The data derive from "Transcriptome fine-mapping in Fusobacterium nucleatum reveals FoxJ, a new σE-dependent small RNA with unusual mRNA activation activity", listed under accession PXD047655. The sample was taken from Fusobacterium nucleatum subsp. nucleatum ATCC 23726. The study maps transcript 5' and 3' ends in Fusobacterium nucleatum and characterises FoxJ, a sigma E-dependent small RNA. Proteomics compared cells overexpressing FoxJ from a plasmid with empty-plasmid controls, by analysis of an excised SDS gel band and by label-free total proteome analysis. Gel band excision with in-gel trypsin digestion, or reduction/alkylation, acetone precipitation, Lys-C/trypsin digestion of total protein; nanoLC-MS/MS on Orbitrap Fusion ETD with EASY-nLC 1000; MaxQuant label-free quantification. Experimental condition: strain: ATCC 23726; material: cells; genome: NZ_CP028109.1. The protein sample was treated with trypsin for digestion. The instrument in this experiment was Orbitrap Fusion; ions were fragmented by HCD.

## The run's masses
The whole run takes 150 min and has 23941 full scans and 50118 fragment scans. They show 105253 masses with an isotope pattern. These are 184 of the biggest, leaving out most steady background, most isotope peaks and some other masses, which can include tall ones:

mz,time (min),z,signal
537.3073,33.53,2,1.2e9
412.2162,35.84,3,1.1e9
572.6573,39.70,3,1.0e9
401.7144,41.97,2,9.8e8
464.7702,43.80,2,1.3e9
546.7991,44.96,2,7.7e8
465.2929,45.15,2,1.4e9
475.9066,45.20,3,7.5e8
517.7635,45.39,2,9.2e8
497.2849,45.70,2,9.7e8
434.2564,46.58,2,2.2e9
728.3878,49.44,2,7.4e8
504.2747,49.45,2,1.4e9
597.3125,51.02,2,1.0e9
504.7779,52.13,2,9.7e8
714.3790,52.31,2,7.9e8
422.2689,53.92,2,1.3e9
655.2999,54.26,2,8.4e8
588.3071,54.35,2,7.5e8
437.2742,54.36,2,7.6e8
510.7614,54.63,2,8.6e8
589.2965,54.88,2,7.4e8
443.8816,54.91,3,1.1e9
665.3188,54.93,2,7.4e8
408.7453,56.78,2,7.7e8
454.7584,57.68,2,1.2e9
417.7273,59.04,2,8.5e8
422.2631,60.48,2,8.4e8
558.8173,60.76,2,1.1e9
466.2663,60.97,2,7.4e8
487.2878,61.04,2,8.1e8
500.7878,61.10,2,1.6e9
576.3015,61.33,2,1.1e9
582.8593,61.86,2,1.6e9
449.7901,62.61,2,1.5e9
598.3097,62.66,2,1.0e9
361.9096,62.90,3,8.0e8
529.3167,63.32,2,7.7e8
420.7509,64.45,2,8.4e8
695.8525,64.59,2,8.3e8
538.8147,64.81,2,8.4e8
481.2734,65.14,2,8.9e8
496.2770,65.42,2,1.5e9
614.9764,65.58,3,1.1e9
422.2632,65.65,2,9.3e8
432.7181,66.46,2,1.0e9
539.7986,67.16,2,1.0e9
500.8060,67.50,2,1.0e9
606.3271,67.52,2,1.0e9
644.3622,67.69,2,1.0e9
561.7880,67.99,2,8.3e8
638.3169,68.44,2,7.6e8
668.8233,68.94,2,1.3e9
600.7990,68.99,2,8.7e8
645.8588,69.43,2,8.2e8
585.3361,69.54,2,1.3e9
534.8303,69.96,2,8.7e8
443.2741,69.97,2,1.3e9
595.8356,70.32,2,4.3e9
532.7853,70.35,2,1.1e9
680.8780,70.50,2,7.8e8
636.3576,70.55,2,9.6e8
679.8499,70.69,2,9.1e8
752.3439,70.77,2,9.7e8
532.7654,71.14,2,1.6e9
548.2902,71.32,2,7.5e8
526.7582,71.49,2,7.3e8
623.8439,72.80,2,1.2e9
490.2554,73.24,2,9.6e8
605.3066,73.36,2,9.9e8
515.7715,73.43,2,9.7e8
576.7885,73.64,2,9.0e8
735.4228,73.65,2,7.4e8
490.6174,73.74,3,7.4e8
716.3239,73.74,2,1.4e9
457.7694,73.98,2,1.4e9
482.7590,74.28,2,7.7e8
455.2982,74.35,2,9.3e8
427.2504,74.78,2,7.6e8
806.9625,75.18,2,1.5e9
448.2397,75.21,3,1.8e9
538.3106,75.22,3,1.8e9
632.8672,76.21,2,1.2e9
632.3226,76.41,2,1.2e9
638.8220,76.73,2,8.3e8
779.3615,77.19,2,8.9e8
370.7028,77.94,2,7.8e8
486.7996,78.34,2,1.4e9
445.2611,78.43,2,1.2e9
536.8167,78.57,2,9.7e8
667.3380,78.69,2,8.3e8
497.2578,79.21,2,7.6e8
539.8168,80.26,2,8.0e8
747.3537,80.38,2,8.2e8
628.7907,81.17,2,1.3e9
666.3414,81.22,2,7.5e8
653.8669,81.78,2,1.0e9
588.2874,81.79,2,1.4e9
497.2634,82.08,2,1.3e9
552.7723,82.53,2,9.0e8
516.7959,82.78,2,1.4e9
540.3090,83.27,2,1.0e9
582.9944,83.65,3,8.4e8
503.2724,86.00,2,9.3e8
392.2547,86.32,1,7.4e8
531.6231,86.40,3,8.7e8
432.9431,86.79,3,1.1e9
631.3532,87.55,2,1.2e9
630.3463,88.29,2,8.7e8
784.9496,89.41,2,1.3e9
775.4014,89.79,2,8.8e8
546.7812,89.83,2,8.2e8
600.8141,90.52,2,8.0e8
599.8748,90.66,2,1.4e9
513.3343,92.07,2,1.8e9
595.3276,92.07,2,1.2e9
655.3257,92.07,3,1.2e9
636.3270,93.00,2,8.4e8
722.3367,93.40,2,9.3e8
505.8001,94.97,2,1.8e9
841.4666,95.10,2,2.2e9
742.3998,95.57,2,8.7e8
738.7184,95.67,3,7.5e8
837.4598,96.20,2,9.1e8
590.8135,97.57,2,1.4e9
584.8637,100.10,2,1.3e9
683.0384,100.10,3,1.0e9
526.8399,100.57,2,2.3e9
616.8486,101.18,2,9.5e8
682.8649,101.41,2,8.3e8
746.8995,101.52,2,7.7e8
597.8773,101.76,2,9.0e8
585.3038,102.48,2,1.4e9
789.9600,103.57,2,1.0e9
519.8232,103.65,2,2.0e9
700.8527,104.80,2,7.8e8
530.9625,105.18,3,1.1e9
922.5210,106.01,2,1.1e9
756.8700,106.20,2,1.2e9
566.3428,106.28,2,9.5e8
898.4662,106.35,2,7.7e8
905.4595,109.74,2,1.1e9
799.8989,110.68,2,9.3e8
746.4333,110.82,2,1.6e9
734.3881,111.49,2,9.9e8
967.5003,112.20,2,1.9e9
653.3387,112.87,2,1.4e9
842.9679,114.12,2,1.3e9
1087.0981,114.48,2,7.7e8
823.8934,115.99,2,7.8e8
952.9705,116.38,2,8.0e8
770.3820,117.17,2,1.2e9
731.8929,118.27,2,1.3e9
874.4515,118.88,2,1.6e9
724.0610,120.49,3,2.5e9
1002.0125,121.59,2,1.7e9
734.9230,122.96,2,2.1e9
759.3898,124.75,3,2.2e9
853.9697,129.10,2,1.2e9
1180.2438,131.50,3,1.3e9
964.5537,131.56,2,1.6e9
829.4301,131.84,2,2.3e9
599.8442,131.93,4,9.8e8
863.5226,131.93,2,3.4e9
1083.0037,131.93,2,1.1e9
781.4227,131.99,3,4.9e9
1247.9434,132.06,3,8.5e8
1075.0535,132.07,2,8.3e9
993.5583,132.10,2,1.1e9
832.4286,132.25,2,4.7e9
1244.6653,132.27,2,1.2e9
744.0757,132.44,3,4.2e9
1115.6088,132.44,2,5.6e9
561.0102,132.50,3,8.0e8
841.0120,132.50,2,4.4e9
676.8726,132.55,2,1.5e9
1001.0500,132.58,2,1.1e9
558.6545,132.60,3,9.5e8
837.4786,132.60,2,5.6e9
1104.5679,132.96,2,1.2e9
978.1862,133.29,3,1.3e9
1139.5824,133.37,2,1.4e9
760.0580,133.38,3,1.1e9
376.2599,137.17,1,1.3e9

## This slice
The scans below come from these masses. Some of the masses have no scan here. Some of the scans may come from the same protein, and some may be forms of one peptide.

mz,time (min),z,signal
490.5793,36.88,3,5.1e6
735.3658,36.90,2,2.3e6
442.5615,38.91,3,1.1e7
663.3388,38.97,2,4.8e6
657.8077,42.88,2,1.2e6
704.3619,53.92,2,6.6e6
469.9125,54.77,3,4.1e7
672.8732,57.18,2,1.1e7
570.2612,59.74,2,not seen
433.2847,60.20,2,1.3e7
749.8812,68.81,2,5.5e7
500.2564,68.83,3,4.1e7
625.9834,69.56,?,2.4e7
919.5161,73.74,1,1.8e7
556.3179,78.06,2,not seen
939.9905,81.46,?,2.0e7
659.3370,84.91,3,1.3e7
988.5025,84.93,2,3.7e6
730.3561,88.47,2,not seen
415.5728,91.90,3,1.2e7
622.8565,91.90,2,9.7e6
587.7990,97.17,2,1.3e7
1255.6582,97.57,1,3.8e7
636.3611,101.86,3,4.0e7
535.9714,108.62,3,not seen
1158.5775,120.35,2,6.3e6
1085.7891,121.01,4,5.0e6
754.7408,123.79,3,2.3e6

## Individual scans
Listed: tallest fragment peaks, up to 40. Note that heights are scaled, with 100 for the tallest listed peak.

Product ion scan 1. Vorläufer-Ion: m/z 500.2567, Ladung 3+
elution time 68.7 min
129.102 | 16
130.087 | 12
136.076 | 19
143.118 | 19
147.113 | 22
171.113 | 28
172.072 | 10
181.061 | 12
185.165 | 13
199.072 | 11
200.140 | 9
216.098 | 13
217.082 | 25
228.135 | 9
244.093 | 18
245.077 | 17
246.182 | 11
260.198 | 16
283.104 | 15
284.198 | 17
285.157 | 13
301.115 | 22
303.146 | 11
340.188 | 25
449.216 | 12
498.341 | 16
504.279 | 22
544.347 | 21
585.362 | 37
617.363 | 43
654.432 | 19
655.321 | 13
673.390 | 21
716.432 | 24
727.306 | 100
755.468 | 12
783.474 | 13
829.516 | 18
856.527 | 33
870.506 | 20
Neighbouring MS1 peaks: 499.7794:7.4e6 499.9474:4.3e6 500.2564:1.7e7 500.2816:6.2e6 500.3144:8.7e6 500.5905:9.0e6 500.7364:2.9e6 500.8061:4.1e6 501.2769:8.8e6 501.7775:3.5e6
Assignment: YREYDVEGNLLK (near certain)
Assigned peaks:
129.102 | 16 y_1-H2O
130.087 | 12 y_1-NH3
136.076 | 19 imm(Y)
143.118 | 19 ?
147.113 | 22 y_1
171.113 | 28 ?
172.072 | 10 ?
181.061 | 12 ?
185.165 | 13 ?
199.072 | 11 ?
200.140 | 9 ?
216.098 | 13 ?
217.082 | 25 ?
228.135 | 9 ?
244.093 | 18 ?
245.077 | 17 ?
246.182 | 11 ?
260.198 | 16 y_2
283.104 | 15 internal EGN-H2O
284.198 | 17 ?
285.157 | 13 internal GNL
301.115 | 22 internal EGN
303.146 | 11 b_2-NH3
340.188 | 25 ?
449.216 | 12 b_3
498.341 | 16 ?
504.279 | 22 ?
544.347 | 21 y_5
585.362 | 37 ?
617.363 | 43 ?
654.432 | 19 ?
655.321 | 13 ?
673.390 | 21 y_6
716.432 | 24 ?
727.306 | 100 b_5
755.468 | 12 ?
783.474 | 13 ?
829.516 | 18 ?
856.527 | 33 ?
870.506 | 20 ?

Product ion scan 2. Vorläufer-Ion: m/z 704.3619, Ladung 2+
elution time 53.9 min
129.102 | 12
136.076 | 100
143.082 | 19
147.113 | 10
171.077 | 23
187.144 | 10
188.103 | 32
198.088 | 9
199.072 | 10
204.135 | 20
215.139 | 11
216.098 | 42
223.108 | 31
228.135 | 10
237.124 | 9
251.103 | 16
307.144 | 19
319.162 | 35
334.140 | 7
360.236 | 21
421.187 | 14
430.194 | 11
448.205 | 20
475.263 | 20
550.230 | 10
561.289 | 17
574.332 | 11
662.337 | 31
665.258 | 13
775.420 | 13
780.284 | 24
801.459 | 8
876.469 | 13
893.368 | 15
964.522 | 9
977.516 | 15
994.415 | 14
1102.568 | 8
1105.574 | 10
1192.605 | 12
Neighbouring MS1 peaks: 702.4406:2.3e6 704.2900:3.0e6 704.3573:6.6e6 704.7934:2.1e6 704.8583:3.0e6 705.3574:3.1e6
Assignment: LNSEYNLVDGRK (very likely)
Assigned peaks:
129.102 | 12 y_1-H2O
136.076 | 100 imm(Y)
143.082 | 19 ?
147.113 | 10 y_1
171.077 | 23 ?
187.144 | 10 ?
188.103 | 32 ?
198.088 | 9 ?
199.072 | 10 ?
204.135 | 20 ?
215.139 | 11 ?
216.098 | 42 ?
223.108 | 31 ?
228.135 | 10 b_2
237.124 | 9 ?
251.103 | 16 ?
307.144 | 19 ?
319.162 | 35 ?
334.140 | 7 ?
360.236 | 21 y_3
421.187 | 14 ?
430.194 | 11 ?
448.205 | 20 ?
475.263 | 20 y_4
550.230 | 10 ?
561.289 | 17 ?
574.332 | 11 y_5
662.337 | 31 ?
665.258 | 13 ?
775.420 | 13 ?
780.284 | 24 ?
801.459 | 8 y_7
876.469 | 13 ?
893.368 | 15 ?
964.522 | 9 y_8
977.516 | 15 ?
994.415 | 14 ?
1102.568 | 8 ?
1105.574 | 10 ?
1192.605 | 12 ?
Likely interfering peptide: YSYTIDDENC[Carbamidomethyl]K, charge 2, m/z 704.29; its peaks: b_2 251.103, y_2 307.144, y_3 421.187, y_4 550.230, y_5 665.258, y_6 780.284, y_7 893.368, y_8 994.415

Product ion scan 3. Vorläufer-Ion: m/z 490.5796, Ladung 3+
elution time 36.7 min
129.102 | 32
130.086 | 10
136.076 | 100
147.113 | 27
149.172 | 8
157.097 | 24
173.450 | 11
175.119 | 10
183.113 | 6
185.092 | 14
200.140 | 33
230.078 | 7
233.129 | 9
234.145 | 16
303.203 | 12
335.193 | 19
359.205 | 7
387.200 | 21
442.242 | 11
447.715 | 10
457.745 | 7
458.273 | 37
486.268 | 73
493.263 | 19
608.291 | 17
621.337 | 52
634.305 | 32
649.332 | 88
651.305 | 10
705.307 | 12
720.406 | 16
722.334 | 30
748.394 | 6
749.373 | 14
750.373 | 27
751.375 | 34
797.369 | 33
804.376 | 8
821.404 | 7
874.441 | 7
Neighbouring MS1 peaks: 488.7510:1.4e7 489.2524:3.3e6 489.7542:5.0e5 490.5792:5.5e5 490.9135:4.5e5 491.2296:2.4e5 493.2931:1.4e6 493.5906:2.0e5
Assignment: RETVYVNDGTTSK (near certain)
Assigned peaks:
129.102 | 32 y_1-H2O
130.086 | 10 y_1-NH3
136.076 | 100 imm(Y)
147.113 | 27 y_1
149.172 | 8 ?
157.097 | 24 ?
173.450 | 11 ?
175.119 | 10 ?
183.113 | 6 ?
185.092 | 14 ?
200.140 | 33 ?
230.078 | 7 internal ND
233.129 | 9 ?
234.145 | 16 y_2
303.203 | 12 ?
335.193 | 19 y_3
359.205 | 7 a_3
387.200 | 21 b_3
442.242 | 11 ?
447.715 | 10 ?
457.745 | 7 ?
458.273 | 37 a_4
486.268 | 73 b_4
493.263 | 19 y_5
608.291 | 17 y_6
621.337 | 52 a_5
634.305 | 32 ?
649.332 | 88 b_5
651.305 | 10 ?
705.307 | 12 y_7-NH3
720.406 | 16 a_6
722.334 | 30 y_7
748.394 | 6 b_6
749.373 | 14 ?
750.373 | 27 ?
751.375 | 34 ?
797.369 | 33 ?
804.376 | 8 y_8-NH3
821.404 | 7 y_8
874.441 | 7 ?

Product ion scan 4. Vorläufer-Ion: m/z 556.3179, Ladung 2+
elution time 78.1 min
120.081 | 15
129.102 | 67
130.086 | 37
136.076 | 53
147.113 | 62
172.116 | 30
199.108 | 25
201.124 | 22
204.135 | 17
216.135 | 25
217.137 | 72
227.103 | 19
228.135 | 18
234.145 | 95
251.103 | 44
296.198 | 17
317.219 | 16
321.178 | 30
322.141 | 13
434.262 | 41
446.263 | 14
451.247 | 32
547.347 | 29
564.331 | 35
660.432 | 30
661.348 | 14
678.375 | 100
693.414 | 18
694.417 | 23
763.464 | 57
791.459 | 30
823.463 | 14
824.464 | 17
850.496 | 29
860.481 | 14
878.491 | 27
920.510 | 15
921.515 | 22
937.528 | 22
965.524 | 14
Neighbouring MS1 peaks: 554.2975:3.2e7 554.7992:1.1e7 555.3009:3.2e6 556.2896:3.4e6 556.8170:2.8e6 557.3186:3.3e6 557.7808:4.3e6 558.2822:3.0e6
Assignment: RFFLNLSSK (near certain)
Assigned peaks:
120.081 | 15 imm(F)
129.102 | 67 y_1-H2O
130.086 | 37 y_1-NH3
136.076 | 53 ?
147.113 | 62 y_1
172.116 | 30 ?
199.108 | 25 ?
201.124 | 22 internal LS
204.135 | 17 ?
216.135 | 25 y_2-H2O
217.137 | 72 ?
227.103 | 19 ?
228.135 | 18 internal LN
234.145 | 95 y_2
251.103 | 44 ?
296.198 | 17 ?
317.219 | 16 ?
321.178 | 30 y_3
322.141 | 13 ?
434.262 | 41 y_4
446.263 | 14 ?
451.247 | 32 b_3
547.347 | 29 ?
564.331 | 35 b_4
660.432 | 30 ?
661.348 | 14 b_5-NH3
678.375 | 100 b_5
693.414 | 18 ?
694.417 | 23 ?
763.464 | 57 a_6
791.459 | 30 b_6
823.463 | 14 ?
824.464 | 17 ?
850.496 | 29 a_7
860.481 | 14 b_7-H2O
878.491 | 27 b_7
920.510 | 15 ?
921.515 | 22 ?
937.528 | 22 a_8
965.524 | 14 b_8

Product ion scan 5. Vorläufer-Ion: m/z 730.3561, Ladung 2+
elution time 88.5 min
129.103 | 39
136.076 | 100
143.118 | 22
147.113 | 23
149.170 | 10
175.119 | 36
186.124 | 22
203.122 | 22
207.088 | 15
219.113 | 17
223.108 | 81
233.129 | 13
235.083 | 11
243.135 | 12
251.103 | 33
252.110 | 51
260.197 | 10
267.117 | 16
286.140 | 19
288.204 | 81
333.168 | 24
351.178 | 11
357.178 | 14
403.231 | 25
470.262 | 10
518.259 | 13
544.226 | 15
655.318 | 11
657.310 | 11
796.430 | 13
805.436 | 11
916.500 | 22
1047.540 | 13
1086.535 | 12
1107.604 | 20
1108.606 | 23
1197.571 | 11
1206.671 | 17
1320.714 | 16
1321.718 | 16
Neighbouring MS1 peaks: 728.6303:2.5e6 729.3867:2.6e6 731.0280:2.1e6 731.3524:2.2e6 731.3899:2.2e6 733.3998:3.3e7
Assignment: SYYMNGEIEIIK (long shot)
Assigned peaks:
129.103 | 39 y_1-H2O
136.076 | 100 imm(Y)
143.118 | 22 ?
147.113 | 23 y_1
149.170 | 10 ?
175.119 | 36 ?
186.124 | 22 ?
203.122 | 22 ?
207.088 | 15 ?
219.113 | 17 ?
223.108 | 81 a_2
233.129 | 13 ?
235.083 | 11 ?
243.135 | 12 ?
251.103 | 33 b_2
252.110 | 51 ?
260.197 | 10 y_2
267.117 | 16 ?
286.140 | 19 ?
288.204 | 81 ?
333.168 | 24 ?
351.178 | 11 ?
357.178 | 14 ?
403.231 | 25 ?
470.262 | 10 ?
518.259 | 13 ?
544.226 | 15 ?
655.318 | 11 ?
657.310 | 11 ?
796.430 | 13 ?
805.436 | 11 ?
916.500 | 22 ?
1047.540 | 13 ?
1086.535 | 12 ?
1107.604 | 20 ?
1108.606 | 23 ?
1197.571 | 11 ?
1206.671 | 17 ?
1320.714 | 16 ?
1321.718 | 16 ?
Likely interfering peptide: HNVSYILIDDIR, charge 2, m/z 729.39; its peaks: y_1 175.119, b_2 252.110, y_2 288.204, b_3 351.178, y_3 403.231, y_4 518.259, y_9 1107.604, y_10 1206.671, y_11 1320.714

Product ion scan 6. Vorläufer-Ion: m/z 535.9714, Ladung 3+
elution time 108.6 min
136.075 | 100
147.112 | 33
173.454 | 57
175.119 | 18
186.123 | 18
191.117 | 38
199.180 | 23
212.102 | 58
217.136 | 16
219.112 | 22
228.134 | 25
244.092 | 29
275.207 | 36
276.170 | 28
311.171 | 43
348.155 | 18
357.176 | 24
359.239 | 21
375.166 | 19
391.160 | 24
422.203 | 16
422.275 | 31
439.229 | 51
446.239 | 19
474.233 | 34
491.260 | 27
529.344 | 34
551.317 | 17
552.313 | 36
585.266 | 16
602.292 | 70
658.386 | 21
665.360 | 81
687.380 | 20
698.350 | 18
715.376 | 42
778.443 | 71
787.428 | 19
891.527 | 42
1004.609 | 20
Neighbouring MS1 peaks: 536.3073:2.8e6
Assignment: YPNVQILINEFKK (near certain)
Assigned peaks:
136.075 | 100 imm(Y)
147.112 | 33 y_1
173.454 | 57 ?
175.119 | 18 ?
186.123 | 18 ?
191.117 | 38 ?
199.180 | 23 ?
212.102 | 58 internal PN
217.136 | 16 ?
219.112 | 22 ?
228.134 | 25 internal VQ
244.092 | 29 internal NE
275.207 | 36 y_2
276.170 | 28 internal FK
311.171 | 43 internal PNV
348.155 | 18 ?
357.176 | 24 internal INE
359.239 | 21 ?
375.166 | 19 b_3
391.160 | 24 internal NEF
422.203 | 16 ?
422.275 | 31 y_3
439.229 | 51 internal PNVQ
446.239 | 19 a_4
474.233 | 34 b_4
491.260 | 27 ?
529.344 | 34 ?
551.317 | 17 y_4
552.313 | 36 internal PNVQI
585.266 | 16 b_5-NH3
602.292 | 70 b_5
658.386 | 21 ?
665.360 | 81 y_5
687.380 | 20 a_6
698.350 | 18 b_6-NH3
715.376 | 42 b_6
778.443 | 71 y_6
787.428 | 19 ?
891.527 | 42 y_7
1004.609 | 20 y_8

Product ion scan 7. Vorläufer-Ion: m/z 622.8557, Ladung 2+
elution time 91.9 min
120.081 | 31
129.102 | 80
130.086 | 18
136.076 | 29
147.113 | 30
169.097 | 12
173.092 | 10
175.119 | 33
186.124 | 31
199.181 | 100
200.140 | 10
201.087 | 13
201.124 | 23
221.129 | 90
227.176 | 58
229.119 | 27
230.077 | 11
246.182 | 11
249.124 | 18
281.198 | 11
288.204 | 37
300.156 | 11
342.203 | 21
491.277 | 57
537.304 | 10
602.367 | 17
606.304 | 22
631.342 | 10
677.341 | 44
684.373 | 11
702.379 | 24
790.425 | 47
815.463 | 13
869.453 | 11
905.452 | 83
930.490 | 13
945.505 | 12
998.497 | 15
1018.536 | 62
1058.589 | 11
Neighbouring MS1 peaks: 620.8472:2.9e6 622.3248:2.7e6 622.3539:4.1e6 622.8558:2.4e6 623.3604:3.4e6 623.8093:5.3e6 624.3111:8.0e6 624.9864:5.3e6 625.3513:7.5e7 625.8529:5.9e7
Assignment: LLIDLADMGKR (near certain)
Assigned peaks:
120.081 | 31 ?
129.102 | 80 ?
130.086 | 18 ?
136.076 | 29 ?
147.113 | 30 ?
169.097 | 12 ?
173.092 | 10 ?
175.119 | 33 y_1
186.124 | 31 internal GK
199.181 | 100 a_2
200.140 | 10 ?
201.087 | 13 ?
201.124 | 23 internal ID-CO
221.129 | 90 ?
227.176 | 58 b_2
229.119 | 27 internal ID
230.077 | 11 ?
246.182 | 11 ?
249.124 | 18 ?
281.198 | 11 ?
288.204 | 37 ?
300.156 | 11 internal DLA
342.203 | 21 internal LID
491.277 | 57 y_4
537.304 | 10 ?
602.367 | 17 ?
606.304 | 22 y_5
631.342 | 10 ?
677.341 | 44 y_6
684.373 | 11 ?
702.379 | 24 ?
790.425 | 47 y_7
815.463 | 13 ?
869.453 | 11 ?
905.452 | 83 y_8
930.490 | 13 ?
945.505 | 12 ?
998.497 | 15 ?
1018.536 | 62 y_9
1058.589 | 11 ?

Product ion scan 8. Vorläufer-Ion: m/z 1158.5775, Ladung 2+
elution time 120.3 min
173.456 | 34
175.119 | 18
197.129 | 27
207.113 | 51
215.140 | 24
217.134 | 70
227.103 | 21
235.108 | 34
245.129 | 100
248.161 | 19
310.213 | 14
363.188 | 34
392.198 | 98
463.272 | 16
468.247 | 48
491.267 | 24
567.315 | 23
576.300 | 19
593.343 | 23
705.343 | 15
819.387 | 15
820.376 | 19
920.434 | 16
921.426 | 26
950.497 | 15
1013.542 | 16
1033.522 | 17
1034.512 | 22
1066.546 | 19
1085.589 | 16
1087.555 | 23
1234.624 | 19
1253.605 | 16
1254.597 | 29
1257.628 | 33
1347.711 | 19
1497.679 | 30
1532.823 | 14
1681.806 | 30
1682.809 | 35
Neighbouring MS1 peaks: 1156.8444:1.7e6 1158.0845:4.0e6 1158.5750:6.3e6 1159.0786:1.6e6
Assignment: no peptide assigned

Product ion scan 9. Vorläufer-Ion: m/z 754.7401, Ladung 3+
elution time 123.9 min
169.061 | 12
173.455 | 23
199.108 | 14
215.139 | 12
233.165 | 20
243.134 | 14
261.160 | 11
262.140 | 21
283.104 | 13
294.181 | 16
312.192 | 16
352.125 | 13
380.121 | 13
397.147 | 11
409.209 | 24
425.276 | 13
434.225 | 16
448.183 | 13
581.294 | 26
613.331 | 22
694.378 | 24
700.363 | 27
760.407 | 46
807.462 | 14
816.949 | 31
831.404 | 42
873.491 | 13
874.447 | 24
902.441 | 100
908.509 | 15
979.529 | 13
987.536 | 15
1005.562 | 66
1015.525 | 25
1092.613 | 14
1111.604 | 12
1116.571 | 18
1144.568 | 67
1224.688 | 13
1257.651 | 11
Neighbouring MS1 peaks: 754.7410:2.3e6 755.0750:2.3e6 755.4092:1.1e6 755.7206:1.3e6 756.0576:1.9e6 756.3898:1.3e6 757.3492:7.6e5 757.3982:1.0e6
Assignment: RLVEDSMAIELPTIIFSAEK (near certain)
Assigned peaks:
169.061 | 12 ?
173.455 | 23 ?
199.108 | 14 internal PT
215.139 | 12 internal TI
233.165 | 20 internal IF-CO
243.134 | 14 internal IE
261.160 | 11 internal IF
262.140 | 21 ?
283.104 | 13 ?
294.181 | 16 internal LPT-H2O
312.192 | 16 internal LPT
352.125 | 13 ?
380.121 | 13 ?
397.147 | 11 ?
409.209 | 24 ?
425.276 | 13 internal LPTI
434.225 | 16 y_4
448.183 | 13 ?
581.294 | 26 y_5
613.331 | 22 b_5
694.378 | 24 y_6
700.363 | 27 b_6
760.407 | 46 ?
807.462 | 14 y_7
816.949 | 31 ?
831.404 | 42 b_7
873.491 | 13 ?
874.447 | 24 y_16-NH3 2+
902.441 | 100 b_8
908.509 | 15 y_8
979.529 | 13 ?
987.536 | 15 a_9
1005.562 | 66 y_9
1015.525 | 25 b_9
1092.613 | 14 ?
1111.604 | 12 ?
1116.571 | 18 a_10
1144.568 | 67 b_10
1224.688 | 13 ?
1257.651 | 11 b_11

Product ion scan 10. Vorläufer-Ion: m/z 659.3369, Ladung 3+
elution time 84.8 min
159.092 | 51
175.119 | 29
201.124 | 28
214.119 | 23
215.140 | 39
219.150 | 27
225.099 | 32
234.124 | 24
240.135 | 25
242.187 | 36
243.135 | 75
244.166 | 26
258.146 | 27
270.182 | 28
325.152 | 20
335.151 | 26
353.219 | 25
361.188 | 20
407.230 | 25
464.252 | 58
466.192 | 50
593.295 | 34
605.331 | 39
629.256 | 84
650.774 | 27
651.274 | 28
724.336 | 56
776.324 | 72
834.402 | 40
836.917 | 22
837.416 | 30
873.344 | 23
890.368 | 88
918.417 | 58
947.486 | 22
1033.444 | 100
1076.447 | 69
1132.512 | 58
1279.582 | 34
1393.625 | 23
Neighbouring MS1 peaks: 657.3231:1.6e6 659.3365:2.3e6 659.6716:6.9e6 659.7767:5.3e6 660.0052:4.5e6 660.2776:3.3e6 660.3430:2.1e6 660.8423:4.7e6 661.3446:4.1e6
Assignment: IKLEVNFVDGHMEGPYK (near certain)
Assigned peaks:
159.092 | 51 ?
175.119 | 29 ?
201.124 | 28 ?
214.119 | 23 ?
215.140 | 39 ?
219.150 | 27 ?
225.099 | 32 ?
234.124 | 24 ?
240.135 | 25 ?
242.187 | 36 b_2
243.135 | 75 ?
244.166 | 26 ?
258.146 | 27 ?
270.182 | 28 ?
325.152 | 20 ?
335.151 | 26 ?
353.219 | 25 ?
361.188 | 20 internal VNF
407.230 | 25 y_3
464.252 | 58 y_4
466.192 | 50 ?
593.295 | 34 y_5
605.331 | 39 ?
629.256 | 84 ?
650.774 | 27 ?
651.274 | 28 ?
724.336 | 56 y_6
776.324 | 72 ?
834.402 | 40 ?
836.917 | 22 ?
837.416 | 30 ?
873.344 | 23 ?
890.368 | 88 ?
918.417 | 58 y_8
947.486 | 22 ?
1033.444 | 100 y_9
1076.447 | 69 ?
1132.512 | 58 y_10
1279.582 | 34 y_11
1393.625 | 23 y_12
Likely interfering peptide: QNWNFYMC[Carbamidomethyl]R, charge 2, m/z 659.78; its peaks: y_1 175.119, y_2 335.151, y_3 466.192, y_4 629.256, y_5 776.324, y_6 890.368, y_7 1076.447

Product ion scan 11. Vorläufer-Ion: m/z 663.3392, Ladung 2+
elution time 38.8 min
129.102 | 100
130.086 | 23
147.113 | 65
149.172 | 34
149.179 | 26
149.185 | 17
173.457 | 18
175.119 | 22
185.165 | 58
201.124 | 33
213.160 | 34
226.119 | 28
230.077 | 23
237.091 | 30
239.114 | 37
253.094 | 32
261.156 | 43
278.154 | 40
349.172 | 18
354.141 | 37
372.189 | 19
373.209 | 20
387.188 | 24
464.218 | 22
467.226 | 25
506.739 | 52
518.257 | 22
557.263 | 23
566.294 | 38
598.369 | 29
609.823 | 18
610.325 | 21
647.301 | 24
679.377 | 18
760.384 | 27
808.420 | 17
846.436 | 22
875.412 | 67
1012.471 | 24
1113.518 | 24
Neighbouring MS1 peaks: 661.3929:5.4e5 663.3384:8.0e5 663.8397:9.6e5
Assignment: VLTHDIEEQNK (near certain)
Assigned peaks:
129.102 | 100 y_1-H2O
130.086 | 23 y_1-NH3
147.113 | 65 y_1
149.172 | 34 ?
149.179 | 26 ?
149.185 | 17 ?
173.457 | 18 ?
175.119 | 22 ?
185.165 | 58 a_2
201.124 | 33 ?
213.160 | 34 b_2
226.119 | 28 ?
230.077 | 23 ?
237.091 | 30 ?
239.114 | 37 internal TH
253.094 | 32 internal HD
261.156 | 43 y_2
278.154 | 40 ?
349.172 | 18 ?
354.141 | 37 internal THD
372.189 | 19 y_3-NH3
373.209 | 20 ?
387.188 | 24 ?
464.218 | 22 ?
467.226 | 25 internal LTHD
506.739 | 52 y_8 2+
518.257 | 22 y_4
557.263 | 23 y_9 2+
566.294 | 38 b_5
598.369 | 29 ?
609.823 | 18 ?
610.325 | 21 ?
647.301 | 24 y_5
679.377 | 18 b_6
760.384 | 27 y_6
808.420 | 17 b_7
846.436 | 22 ?
875.412 | 67 y_7
1012.471 | 24 y_8
1113.518 | 24 y_9

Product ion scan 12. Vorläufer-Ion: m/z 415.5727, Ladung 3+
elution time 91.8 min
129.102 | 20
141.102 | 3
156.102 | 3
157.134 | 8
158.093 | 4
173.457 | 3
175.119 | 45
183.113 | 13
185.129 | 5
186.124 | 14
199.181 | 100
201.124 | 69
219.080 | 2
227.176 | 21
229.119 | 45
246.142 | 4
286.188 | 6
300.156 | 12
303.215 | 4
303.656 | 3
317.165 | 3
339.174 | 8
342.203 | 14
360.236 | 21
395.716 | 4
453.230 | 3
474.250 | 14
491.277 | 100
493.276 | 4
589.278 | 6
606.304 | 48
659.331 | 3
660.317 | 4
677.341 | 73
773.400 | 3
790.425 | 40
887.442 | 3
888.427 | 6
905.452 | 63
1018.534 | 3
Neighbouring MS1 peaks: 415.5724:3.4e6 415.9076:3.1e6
The same neutral mass as scan 7, at another charge and at about the same time. Shared peaks include that scan's b_2, y_1, y_4, y_5, y_6, y_7, y_8 and y_9.
Assignment: LLIDLADMGKR (near certain)
Assigned peaks:
129.102 | 20 ?
141.102 | 3 ?
156.102 | 3 ?
157.134 | 8 internal LA-CO
158.093 | 4 y_1-NH3
173.457 | 3 ?
175.119 | 45 y_1
183.113 | 13 ?
185.129 | 5 internal LA
186.124 | 14 internal GK
199.181 | 100 a_2
201.124 | 69 internal ID-CO
219.080 | 2 ?
227.176 | 21 b_2
229.119 | 45 internal ID
246.142 | 4 y_4 2+
286.188 | 6 y_2-NH3
300.156 | 12 internal DLA
303.215 | 4 y_2
303.656 | 3 y_5 2+
317.165 | 3 internal MGK
339.174 | 8 y_6 2+
342.203 | 14 internal LID
360.236 | 21 y_3
395.716 | 4 y_7 2+
453.230 | 3 y_8 2+
474.250 | 14 y_4-NH3
491.277 | 100 y_4
493.276 | 4 ?
589.278 | 6 y_5-NH3
606.304 | 48 y_5
659.331 | 3 y_6-H2O
660.317 | 4 y_6-NH3
677.341 | 73 y_6
773.400 | 3 y_7-NH3
790.425 | 40 y_7
887.442 | 3 y_8-H2O
888.427 | 6 y_8-NH3
905.452 | 63 y_8
1018.534 | 3 y_9

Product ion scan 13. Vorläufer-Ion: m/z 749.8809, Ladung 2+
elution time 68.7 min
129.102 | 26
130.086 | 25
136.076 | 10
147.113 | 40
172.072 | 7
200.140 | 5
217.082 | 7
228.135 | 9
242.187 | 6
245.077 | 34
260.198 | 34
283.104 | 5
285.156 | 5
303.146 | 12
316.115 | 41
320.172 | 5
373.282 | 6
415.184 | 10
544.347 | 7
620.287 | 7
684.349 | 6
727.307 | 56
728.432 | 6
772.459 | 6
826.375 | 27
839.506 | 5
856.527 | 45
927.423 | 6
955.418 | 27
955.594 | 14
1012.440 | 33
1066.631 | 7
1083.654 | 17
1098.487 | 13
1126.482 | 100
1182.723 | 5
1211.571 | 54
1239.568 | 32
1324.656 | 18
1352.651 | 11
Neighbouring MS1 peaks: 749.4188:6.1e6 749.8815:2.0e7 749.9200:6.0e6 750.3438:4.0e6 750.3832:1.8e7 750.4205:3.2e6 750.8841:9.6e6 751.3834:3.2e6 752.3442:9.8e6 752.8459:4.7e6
Same neutral mass as scan 1, at another charge and at about the same time. The peaks in common include that scan's b_5, y_1, y_2 and y_5.
Assignment: YREYDVEGNLLK (near certain)
Assigned peaks:
129.102 | 26 y_1-H2O
130.086 | 25 y_1-NH3
136.076 | 10 imm(Y)
147.113 | 40 y_1
172.072 | 7 internal GN
200.140 | 5 internal NL-CO
217.082 | 7 ?
228.135 | 9 internal NL
242.187 | 6 y_2-H2O
245.077 | 34 ?
260.198 | 34 y_2
283.104 | 5 ?
285.156 | 5 internal GNL
303.146 | 12 b_2-NH3
316.115 | 41 ?
320.172 | 5 b_2
373.282 | 6 y_3
415.184 | 10 ?
544.347 | 7 y_5
620.287 | 7 b_10 2+
684.349 | 6 ?
727.307 | 56 b_5
728.432 | 6 ?
772.459 | 6 y_7
826.375 | 27 b_6
839.506 | 5 ?
856.527 | 45 ?
927.423 | 6 a_7
955.418 | 27 b_7
955.594 | 14 ?
1012.440 | 33 b_8
1066.631 | 7 ?
1083.654 | 17 ?
1098.487 | 13 a_9
1126.482 | 100 b_9
1182.723 | 5 ?
1211.571 | 54 a_10
1239.568 | 32 b_10
1324.656 | 18 a_11
1352.651 | 11 b_11

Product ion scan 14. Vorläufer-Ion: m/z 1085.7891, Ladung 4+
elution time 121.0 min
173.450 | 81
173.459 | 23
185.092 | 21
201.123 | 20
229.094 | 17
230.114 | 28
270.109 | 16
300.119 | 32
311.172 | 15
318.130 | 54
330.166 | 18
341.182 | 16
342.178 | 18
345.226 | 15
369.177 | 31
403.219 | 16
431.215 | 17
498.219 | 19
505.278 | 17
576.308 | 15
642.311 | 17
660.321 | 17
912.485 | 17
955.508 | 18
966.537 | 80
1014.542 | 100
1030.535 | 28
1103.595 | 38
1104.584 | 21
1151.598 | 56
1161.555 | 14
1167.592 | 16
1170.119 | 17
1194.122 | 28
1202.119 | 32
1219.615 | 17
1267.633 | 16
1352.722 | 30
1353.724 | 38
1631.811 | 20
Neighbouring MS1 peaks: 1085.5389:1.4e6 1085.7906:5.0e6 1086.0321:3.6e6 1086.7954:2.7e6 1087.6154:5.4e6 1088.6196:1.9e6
Assignment: no reliable match

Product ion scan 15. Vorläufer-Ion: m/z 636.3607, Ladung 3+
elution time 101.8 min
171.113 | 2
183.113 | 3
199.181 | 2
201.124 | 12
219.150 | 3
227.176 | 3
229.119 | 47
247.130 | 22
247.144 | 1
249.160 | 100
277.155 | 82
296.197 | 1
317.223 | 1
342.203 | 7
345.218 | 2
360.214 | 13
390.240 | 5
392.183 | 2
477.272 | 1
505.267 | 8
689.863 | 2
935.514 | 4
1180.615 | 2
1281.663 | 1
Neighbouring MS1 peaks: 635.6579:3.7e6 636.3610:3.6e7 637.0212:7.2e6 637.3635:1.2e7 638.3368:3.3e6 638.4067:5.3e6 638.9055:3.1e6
Assignment: unassigned

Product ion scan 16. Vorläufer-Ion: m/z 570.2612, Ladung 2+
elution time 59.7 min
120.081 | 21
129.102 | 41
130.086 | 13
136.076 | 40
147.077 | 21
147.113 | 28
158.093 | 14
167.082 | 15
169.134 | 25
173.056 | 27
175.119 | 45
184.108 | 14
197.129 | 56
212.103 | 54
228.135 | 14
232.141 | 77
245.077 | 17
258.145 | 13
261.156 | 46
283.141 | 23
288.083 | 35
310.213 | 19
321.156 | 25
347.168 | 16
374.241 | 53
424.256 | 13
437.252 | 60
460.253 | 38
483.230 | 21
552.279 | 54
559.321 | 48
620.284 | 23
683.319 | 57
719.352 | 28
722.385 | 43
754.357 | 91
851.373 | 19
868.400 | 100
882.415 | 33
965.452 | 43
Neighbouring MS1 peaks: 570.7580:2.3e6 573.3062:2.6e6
Assignment: SSPNAMDYVR (near certain)
Assigned peaks:
120.081 | 21 ?
129.102 | 41 ?
130.086 | 13 ?
136.076 | 40 imm(Y)
147.077 | 21 a_2
147.113 | 28 ?
158.093 | 14 y_1-NH3
167.082 | 15 ?
169.134 | 25 ?
173.056 | 27 ?
175.119 | 45 y_1
184.108 | 14 ?
197.129 | 56 ?
212.103 | 54 ?
228.135 | 14 ?
232.141 | 77 ?
245.077 | 17 ?
258.145 | 13 ?
261.156 | 46 ?
283.141 | 23 internal PNA
288.083 | 35 ?
310.213 | 19 ?
321.156 | 25 ?
347.168 | 16 ?
374.241 | 53 ?
424.256 | 13 ?
437.252 | 60 y_3
460.253 | 38 ?
483.230 | 21 y_8 2+
552.279 | 54 y_4
559.321 | 48 ?
620.284 | 23 ?
683.319 | 57 y_5
719.352 | 28 ?
722.385 | 43 ?
754.357 | 91 y_6
851.373 | 19 y_7-NH3
868.400 | 100 y_7
882.415 | 33 ?
965.452 | 43 y_8

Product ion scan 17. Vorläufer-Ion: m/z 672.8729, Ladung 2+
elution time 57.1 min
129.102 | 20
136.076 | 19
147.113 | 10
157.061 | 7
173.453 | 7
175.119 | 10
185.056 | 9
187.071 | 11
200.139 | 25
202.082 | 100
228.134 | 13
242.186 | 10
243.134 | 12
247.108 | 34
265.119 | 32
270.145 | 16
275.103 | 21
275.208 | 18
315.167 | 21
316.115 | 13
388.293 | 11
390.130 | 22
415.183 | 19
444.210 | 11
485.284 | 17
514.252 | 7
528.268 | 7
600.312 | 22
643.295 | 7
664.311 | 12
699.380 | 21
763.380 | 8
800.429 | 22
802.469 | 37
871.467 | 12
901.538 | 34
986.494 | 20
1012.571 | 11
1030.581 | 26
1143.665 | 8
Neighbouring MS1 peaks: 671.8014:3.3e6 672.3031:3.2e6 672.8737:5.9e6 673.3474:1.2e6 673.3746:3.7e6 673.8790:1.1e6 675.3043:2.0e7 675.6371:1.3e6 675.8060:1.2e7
Assignment: SNIEVGEEVIKK (near certain)
Assigned peaks:
129.102 | 20 y_1-H2O
136.076 | 19 ?
147.113 | 10 y_1
157.061 | 7 ?
173.453 | 7 ?
175.119 | 10 ?
185.056 | 9 b_2-NH3
187.071 | 11 ?
200.139 | 25 ?
202.082 | 100 b_2
228.134 | 13 ?
242.186 | 10 ?
243.134 | 12 ?
247.108 | 34 ?
265.119 | 32 ?
270.145 | 16 ?
275.103 | 21 ?
275.208 | 18 y_2
315.167 | 21 b_3
316.115 | 13 internal GEE
388.293 | 11 y_3
390.130 | 22 ?
415.183 | 19 internal EVGE
444.210 | 11 b_4
485.284 | 17 ?
514.252 | 7 ?
528.268 | 7 ?
600.312 | 22 ?
643.295 | 7 ?
664.311 | 12 ?
699.380 | 21 ?
763.380 | 8 ?
800.429 | 22 ?
802.469 | 37 y_7
871.467 | 12 ?
901.538 | 34 y_8
986.494 | 20 ?
1012.571 | 11 y_9-H2O
1030.581 | 26 y_9
1143.665 | 8 y_10

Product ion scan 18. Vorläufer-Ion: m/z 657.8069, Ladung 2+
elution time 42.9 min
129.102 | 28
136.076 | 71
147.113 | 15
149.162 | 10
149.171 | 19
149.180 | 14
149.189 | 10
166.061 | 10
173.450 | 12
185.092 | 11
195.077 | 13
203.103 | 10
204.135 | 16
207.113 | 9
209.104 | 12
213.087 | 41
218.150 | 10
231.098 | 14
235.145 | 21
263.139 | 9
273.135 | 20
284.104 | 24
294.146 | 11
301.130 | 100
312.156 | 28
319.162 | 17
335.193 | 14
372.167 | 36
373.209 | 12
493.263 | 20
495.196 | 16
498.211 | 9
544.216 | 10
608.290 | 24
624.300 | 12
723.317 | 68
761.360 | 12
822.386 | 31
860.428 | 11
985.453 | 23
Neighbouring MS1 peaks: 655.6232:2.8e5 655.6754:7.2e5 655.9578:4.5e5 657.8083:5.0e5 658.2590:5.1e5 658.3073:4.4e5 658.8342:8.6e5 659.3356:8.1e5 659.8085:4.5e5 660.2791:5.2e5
Compared with scan 3, this peptide measures about 155.12 Da lighter. Shared peaks include that scan's y_1, y_3, y_5 and y_6.
Assignment: ETVYVN[Deamidated]DGTTSK (near certain)
Assigned peaks:
129.102 | 28 y_1-H2O
136.076 | 71 imm(Y)
147.113 | 15 y_1
149.162 | 10 ?
149.171 | 19 ?
149.180 | 14 ?
149.189 | 10 ?
166.061 | 10 ?
173.450 | 12 ?
185.092 | 11 ?
195.077 | 13 ?
203.103 | 10 a_2
204.135 | 16 ?
207.113 | 9 ?
209.104 | 12 ?
213.087 | 41 b_2-H2O
218.150 | 10 ?
231.098 | 14 b_2
235.145 | 21 internal VY-CO
263.139 | 9 internal VY
273.135 | 20 ?
284.104 | 24 ?
294.146 | 11 ?
301.130 | 100 ?
312.156 | 28 b_3-H2O
319.162 | 17 ?
335.193 | 14 y_3
372.167 | 36 ?
373.209 | 12 ?
493.263 | 20 y_5
495.196 | 16 ?
498.211 | 9 ?
544.216 | 10 ?
608.290 | 24 y_6
624.300 | 12 ?
723.317 | 68 y_7
761.360 | 12 ?
822.386 | 31 y_8
860.428 | 11 ?
985.453 | 23 y_9

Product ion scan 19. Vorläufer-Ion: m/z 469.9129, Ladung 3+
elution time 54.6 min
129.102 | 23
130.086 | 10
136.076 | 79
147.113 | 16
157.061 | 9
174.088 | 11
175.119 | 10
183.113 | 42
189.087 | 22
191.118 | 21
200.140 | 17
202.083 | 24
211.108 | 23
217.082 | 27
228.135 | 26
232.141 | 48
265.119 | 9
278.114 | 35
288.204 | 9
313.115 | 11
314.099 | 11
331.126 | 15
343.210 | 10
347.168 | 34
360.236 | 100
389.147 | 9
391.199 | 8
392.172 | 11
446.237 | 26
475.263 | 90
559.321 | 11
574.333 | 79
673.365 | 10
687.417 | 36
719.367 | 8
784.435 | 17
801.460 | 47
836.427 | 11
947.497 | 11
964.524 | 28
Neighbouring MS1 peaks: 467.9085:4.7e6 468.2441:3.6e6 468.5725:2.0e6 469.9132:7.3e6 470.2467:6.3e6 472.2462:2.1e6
Same neutral mass as scan 2, at another charge. The peaks in common include that scan's b_2, y_1, y_3, y_4, y_5, y_7 and y_8.
Assignment: LNSEYNLVDGRK (near certain)
Assigned peaks:
129.102 | 23 y_1-H2O
130.086 | 10 y_1-NH3
136.076 | 79 imm(Y)
147.113 | 16 y_1
157.061 | 9 ?
174.088 | 11 internal NS-CO
175.119 | 10 ?
183.113 | 42 ?
189.087 | 22 internal SE-CO
191.118 | 21 ?
200.140 | 17 a_2
202.083 | 24 internal NS
211.108 | 23 b_2-NH3
217.082 | 27 internal SE
228.135 | 26 b_2
232.141 | 48 ?
265.119 | 9 ?
278.114 | 35 internal YN
288.204 | 9 ?
313.115 | 11 internal NSE-H2O
314.099 | 11 ?
331.126 | 15 internal NSE
343.210 | 10 y_3-NH3
347.168 | 34 ?
360.236 | 100 y_3
389.147 | 9 ?
391.199 | 8 internal YNL
392.172 | 11 ?
446.237 | 26 ?
475.263 | 90 y_4
559.321 | 11 ?
574.333 | 79 y_5
673.365 | 10 ?
687.417 | 36 y_6
719.367 | 8 ?
784.435 | 17 y_7-NH3
801.460 | 47 y_7
836.427 | 11 ?
947.497 | 11 y_8-NH3
964.524 | 28 y_8

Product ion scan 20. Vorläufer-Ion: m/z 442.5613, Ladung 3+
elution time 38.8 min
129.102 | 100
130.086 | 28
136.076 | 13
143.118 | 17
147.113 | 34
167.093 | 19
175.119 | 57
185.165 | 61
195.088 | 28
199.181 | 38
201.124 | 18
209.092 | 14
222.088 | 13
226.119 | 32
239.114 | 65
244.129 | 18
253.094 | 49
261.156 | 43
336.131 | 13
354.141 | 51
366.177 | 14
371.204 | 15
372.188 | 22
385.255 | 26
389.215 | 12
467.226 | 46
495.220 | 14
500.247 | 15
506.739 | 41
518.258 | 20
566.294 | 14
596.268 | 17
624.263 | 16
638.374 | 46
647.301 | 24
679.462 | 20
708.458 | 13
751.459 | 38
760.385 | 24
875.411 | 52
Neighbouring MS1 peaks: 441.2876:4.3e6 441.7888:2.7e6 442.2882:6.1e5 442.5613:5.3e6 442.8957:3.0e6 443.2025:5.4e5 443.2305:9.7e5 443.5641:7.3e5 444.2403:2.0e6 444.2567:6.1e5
Same neutral mass as scan 11, in a different charge state and at about the same time. The peaks in common include that scan's b_5, y_1, y_2, y_4, y_5, y_6, y_7 and y_8 2+.
Assignment: VLTHDIEEQNK (near certain)
Assigned peaks:
129.102 | 100 y_1-H2O
130.086 | 28 y_1-NH3
136.076 | 13 ?
143.118 | 17 ?
147.113 | 34 y_1
167.093 | 19 ?
175.119 | 57 ?
185.165 | 61 a_2
195.088 | 28 ?
199.181 | 38 ?
201.124 | 18 ?
209.092 | 14 ?
222.088 | 13 ?
226.119 | 32 ?
239.114 | 65 ?
244.129 | 18 y_2-NH3
253.094 | 49 ?
261.156 | 43 y_2
336.131 | 13 internal THD-H2O
354.141 | 51 internal THD
366.177 | 14 internal HDI
371.204 | 15 y_3-H2O
372.188 | 22 y_3-NH3
385.255 | 26 ?
389.215 | 12 y_3
467.226 | 46 internal LTHD
495.220 | 14 internal HDIE
500.247 | 15 y_4-H2O
506.739 | 41 y_8 2+
518.258 | 20 y_4
566.294 | 14 b_5
596.268 | 17 ?
624.263 | 16 ?
638.374 | 46 ?
647.301 | 24 y_5
679.462 | 20 ?
708.458 | 13 ?
751.459 | 38 ?
760.385 | 24 y_6
875.411 | 52 y_7

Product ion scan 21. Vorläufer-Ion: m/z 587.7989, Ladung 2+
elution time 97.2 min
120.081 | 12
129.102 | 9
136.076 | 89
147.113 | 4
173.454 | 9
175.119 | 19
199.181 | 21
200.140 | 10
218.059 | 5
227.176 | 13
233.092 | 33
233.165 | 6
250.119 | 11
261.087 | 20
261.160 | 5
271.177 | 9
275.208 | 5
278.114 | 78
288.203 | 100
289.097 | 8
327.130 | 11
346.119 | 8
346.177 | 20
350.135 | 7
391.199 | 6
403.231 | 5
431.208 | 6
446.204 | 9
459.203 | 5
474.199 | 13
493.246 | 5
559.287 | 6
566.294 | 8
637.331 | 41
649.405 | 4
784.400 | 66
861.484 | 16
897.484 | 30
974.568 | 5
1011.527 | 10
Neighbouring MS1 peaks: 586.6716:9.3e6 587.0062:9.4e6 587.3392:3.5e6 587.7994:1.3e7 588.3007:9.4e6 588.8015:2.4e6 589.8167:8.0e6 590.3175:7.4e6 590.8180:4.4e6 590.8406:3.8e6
Assignment: YNIFAYDLR (near certain)
Assigned peaks:
120.081 | 12 imm(F)
129.102 | 9 ?
136.076 | 89 imm(Y)
147.113 | 4 ?
173.454 | 9 ?
175.119 | 19 y_1
199.181 | 21 ?
200.140 | 10 ?
218.059 | 5 ?
227.176 | 13 ?
233.092 | 33 ?
233.165 | 6 internal IF-CO
250.119 | 11 a_2
261.087 | 20 b_2-NH3
261.160 | 5 internal IF
271.177 | 9 y_2-NH3
275.208 | 5 ?
278.114 | 78 b_2
288.203 | 100 y_2
289.097 | 8 ?
327.130 | 11 ?
346.119 | 8 ?
346.177 | 20 ?
350.135 | 7 internal AYD
391.199 | 6 b_3
403.231 | 5 y_3
431.208 | 6 ?
446.204 | 9 ?
459.203 | 5 ?
474.199 | 13 ?
493.246 | 5 ?
559.287 | 6 ?
566.294 | 8 y_4
637.331 | 41 y_5
649.405 | 4 ?
784.400 | 66 y_6
861.484 | 16 ?
897.484 | 30 y_7
974.568 | 5 ?
1011.527 | 10 y_8

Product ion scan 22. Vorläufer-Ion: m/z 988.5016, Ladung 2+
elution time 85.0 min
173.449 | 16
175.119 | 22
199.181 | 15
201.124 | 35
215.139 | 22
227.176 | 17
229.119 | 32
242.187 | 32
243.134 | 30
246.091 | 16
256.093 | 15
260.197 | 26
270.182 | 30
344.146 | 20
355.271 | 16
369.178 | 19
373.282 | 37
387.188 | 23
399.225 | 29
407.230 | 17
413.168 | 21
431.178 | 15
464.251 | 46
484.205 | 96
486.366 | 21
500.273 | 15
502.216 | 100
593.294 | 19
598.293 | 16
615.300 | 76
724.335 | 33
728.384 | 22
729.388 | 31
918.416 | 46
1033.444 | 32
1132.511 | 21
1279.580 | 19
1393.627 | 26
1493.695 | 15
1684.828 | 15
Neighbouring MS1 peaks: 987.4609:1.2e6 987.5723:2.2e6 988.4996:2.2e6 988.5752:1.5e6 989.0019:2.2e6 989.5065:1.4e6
The same neutral mass as scan 10, in a different charge state and at about the same time. The peaks in common include scan 10's y_4, y_5, y_6, y_8, y_9, y_10, y_11 and y_12.
Assignment: IKLEVNFVDGHMEGPYK (near certain)
Assigned peaks:
173.449 | 16 ?
175.119 | 22 ?
199.181 | 15 ?
201.124 | 35 ?
215.139 | 22 ?
227.176 | 17 ?
229.119 | 32 ?
242.187 | 32 b_2
243.134 | 30 ?
246.091 | 16 ?
256.093 | 15 ?
260.197 | 26 ?
270.182 | 30 ?
344.146 | 20 ?
355.271 | 16 b_3
369.178 | 19 ?
373.282 | 37 ?
387.188 | 23 ?
399.225 | 29 ?
407.230 | 17 y_3
413.168 | 21 ?
431.178 | 15 ?
464.251 | 46 y_4
484.205 | 96 ?
486.366 | 21 ?
500.273 | 15 ?
502.216 | 100 ?
593.294 | 19 y_5
598.293 | 16 ?
615.300 | 76 ?
724.335 | 33 y_6
728.384 | 22 ?
729.388 | 31 ?
918.416 | 46 y_8
1033.444 | 32 y_9
1132.511 | 21 y_10
1279.580 | 19 y_11
1393.627 | 26 y_12
1493.695 | 15 ?
1684.828 | 15 ?

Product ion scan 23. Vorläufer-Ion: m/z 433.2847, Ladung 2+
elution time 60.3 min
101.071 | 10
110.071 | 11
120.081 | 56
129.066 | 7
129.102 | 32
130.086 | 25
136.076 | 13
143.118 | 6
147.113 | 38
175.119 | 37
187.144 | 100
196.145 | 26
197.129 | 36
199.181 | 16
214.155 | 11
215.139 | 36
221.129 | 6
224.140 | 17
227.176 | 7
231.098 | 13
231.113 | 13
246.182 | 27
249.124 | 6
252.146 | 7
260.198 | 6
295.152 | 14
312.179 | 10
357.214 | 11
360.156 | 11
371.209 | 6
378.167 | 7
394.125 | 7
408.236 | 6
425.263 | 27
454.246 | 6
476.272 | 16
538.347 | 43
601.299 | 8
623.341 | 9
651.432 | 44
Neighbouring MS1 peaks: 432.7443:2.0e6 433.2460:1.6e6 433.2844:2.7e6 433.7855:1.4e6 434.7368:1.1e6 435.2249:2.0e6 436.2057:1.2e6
Assignment: TLIIIHR (near certain)
Assigned peaks:
101.071 | 10 ?
110.071 | 11 imm(H)
120.081 | 56 ?
129.066 | 7 ?
129.102 | 32 ?
130.086 | 25 ?
136.076 | 13 ?
143.118 | 6 ?
147.113 | 38 ?
175.119 | 37 y_1
187.144 | 100 a_2
196.145 | 26 ?
197.129 | 36 b_2-H2O
199.181 | 16 internal LI-CO
214.155 | 11 ?
215.139 | 36 b_2
221.129 | 6 ?
224.140 | 17 ?
227.176 | 7 internal LI
231.098 | 13 ?
231.113 | 13 ?
246.182 | 27 ?
249.124 | 6 ?
252.146 | 7 ?
260.198 | 6 ?
295.152 | 14 y_2-NH3
312.179 | 10 y_2
357.214 | 11 ?
360.156 | 11 ?
371.209 | 6 ?
378.167 | 7 ?
394.125 | 7 ?
408.236 | 6 y_3-NH3
425.263 | 27 y_3
454.246 | 6 ?
476.272 | 16 ?
538.347 | 43 y_4
601.299 | 8 ?
623.341 | 9 ?
651.432 | 44 y_5

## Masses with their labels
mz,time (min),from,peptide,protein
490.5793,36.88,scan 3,RETVYVNDGTTSK,MORN repeat protein (D5RCM2)
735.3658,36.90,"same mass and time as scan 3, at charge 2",RETVYVNDGTTSK,MORN repeat protein (D5RCM2)
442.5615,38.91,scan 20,VLTHDIEEQNK,"Hydrolase, alpha/beta domain protein (D5RBR0)"
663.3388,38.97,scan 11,VLTHDIEEQNK,"Hydrolase, alpha/beta domain protein (D5RBR0)"
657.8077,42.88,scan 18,ETVYVN[Deamidated]DGTTSK,MORN repeat protein (D5RCM2)
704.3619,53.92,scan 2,LNSEYNLVDGRK,MORN repeat protein (D5RCM2)
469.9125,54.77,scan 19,LNSEYNLVDGRK,MORN repeat protein (D5RCM2)
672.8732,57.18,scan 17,SNIEVGEEVIKK,"Hydrolase, alpha/beta domain protein (D5RBR0)"
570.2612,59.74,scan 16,SSPNAMDYVR,"Hydrolase, alpha/beta domain protein (D5RBR0)"
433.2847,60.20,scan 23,TLIIIHR,"Hydrolase, alpha/beta domain protein (D5RBR0)"
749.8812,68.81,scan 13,YREYDVEGNLLK,MORN repeat protein (D5RCM2)
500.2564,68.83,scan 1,YREYDVEGNLLK,MORN repeat protein (D5RCM2)
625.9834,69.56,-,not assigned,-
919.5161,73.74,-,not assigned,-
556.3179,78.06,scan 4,RFFLNLSSK,"Hydrolase, alpha/beta domain protein (D5RBR0)"
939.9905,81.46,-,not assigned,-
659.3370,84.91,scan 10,IKLEVNFVDGHMEGPYK,MORN repeat protein (D5RCM2)
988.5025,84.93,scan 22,IKLEVNFVDGHMEGPYK,MORN repeat protein (D5RCM2)
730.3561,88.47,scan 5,SYYMNGEIEIIK (only a guess),"MORN repeat protein (D5RCM2), if the peptide is right"
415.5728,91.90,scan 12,LLIDLADMGKR,"Hydrolase, alpha/beta domain protein (D5RBR0)"
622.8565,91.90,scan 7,LLIDLADMGKR,"Hydrolase, alpha/beta domain protein (D5RBR0)"
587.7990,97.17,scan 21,YNIFAYDLR,"Hydrolase, alpha/beta domain protein (D5RBR0)"
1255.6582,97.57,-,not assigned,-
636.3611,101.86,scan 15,not assigned,-
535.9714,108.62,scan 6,YPNVQILINEFKK,"Hydrolase, alpha/beta domain protein (D5RBR0)"
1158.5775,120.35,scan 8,not assigned,-
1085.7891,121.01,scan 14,not assigned,-
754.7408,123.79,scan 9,RLVEDSMAIELPTIIFSAEK,"Hydrolase, alpha/beta domain protein (D5RBR0)"

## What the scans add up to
- Scans 1, 2, 3, 10, 13, 18, 19 and 22: 5 peptides of MORN repeat protein (HMPREF0397_0957, D5RCM2). These scans cover residues 72-83, 98-110, 120-136 and 160-171 of its 181 residues. Scan 5 may belong here too.
- Scans 4, 6, 7, 9, 11, 12, 16, 17, 20, 21 and 23: 9 peptides of Hydrolase, alpha/beta domain protein (HMPREF0397_0645, D5RBR0). These scans cover residues 27-33, 53-61, 70-79, 165-175, 190-219, 230-238 and 413-437 of its 566 residues.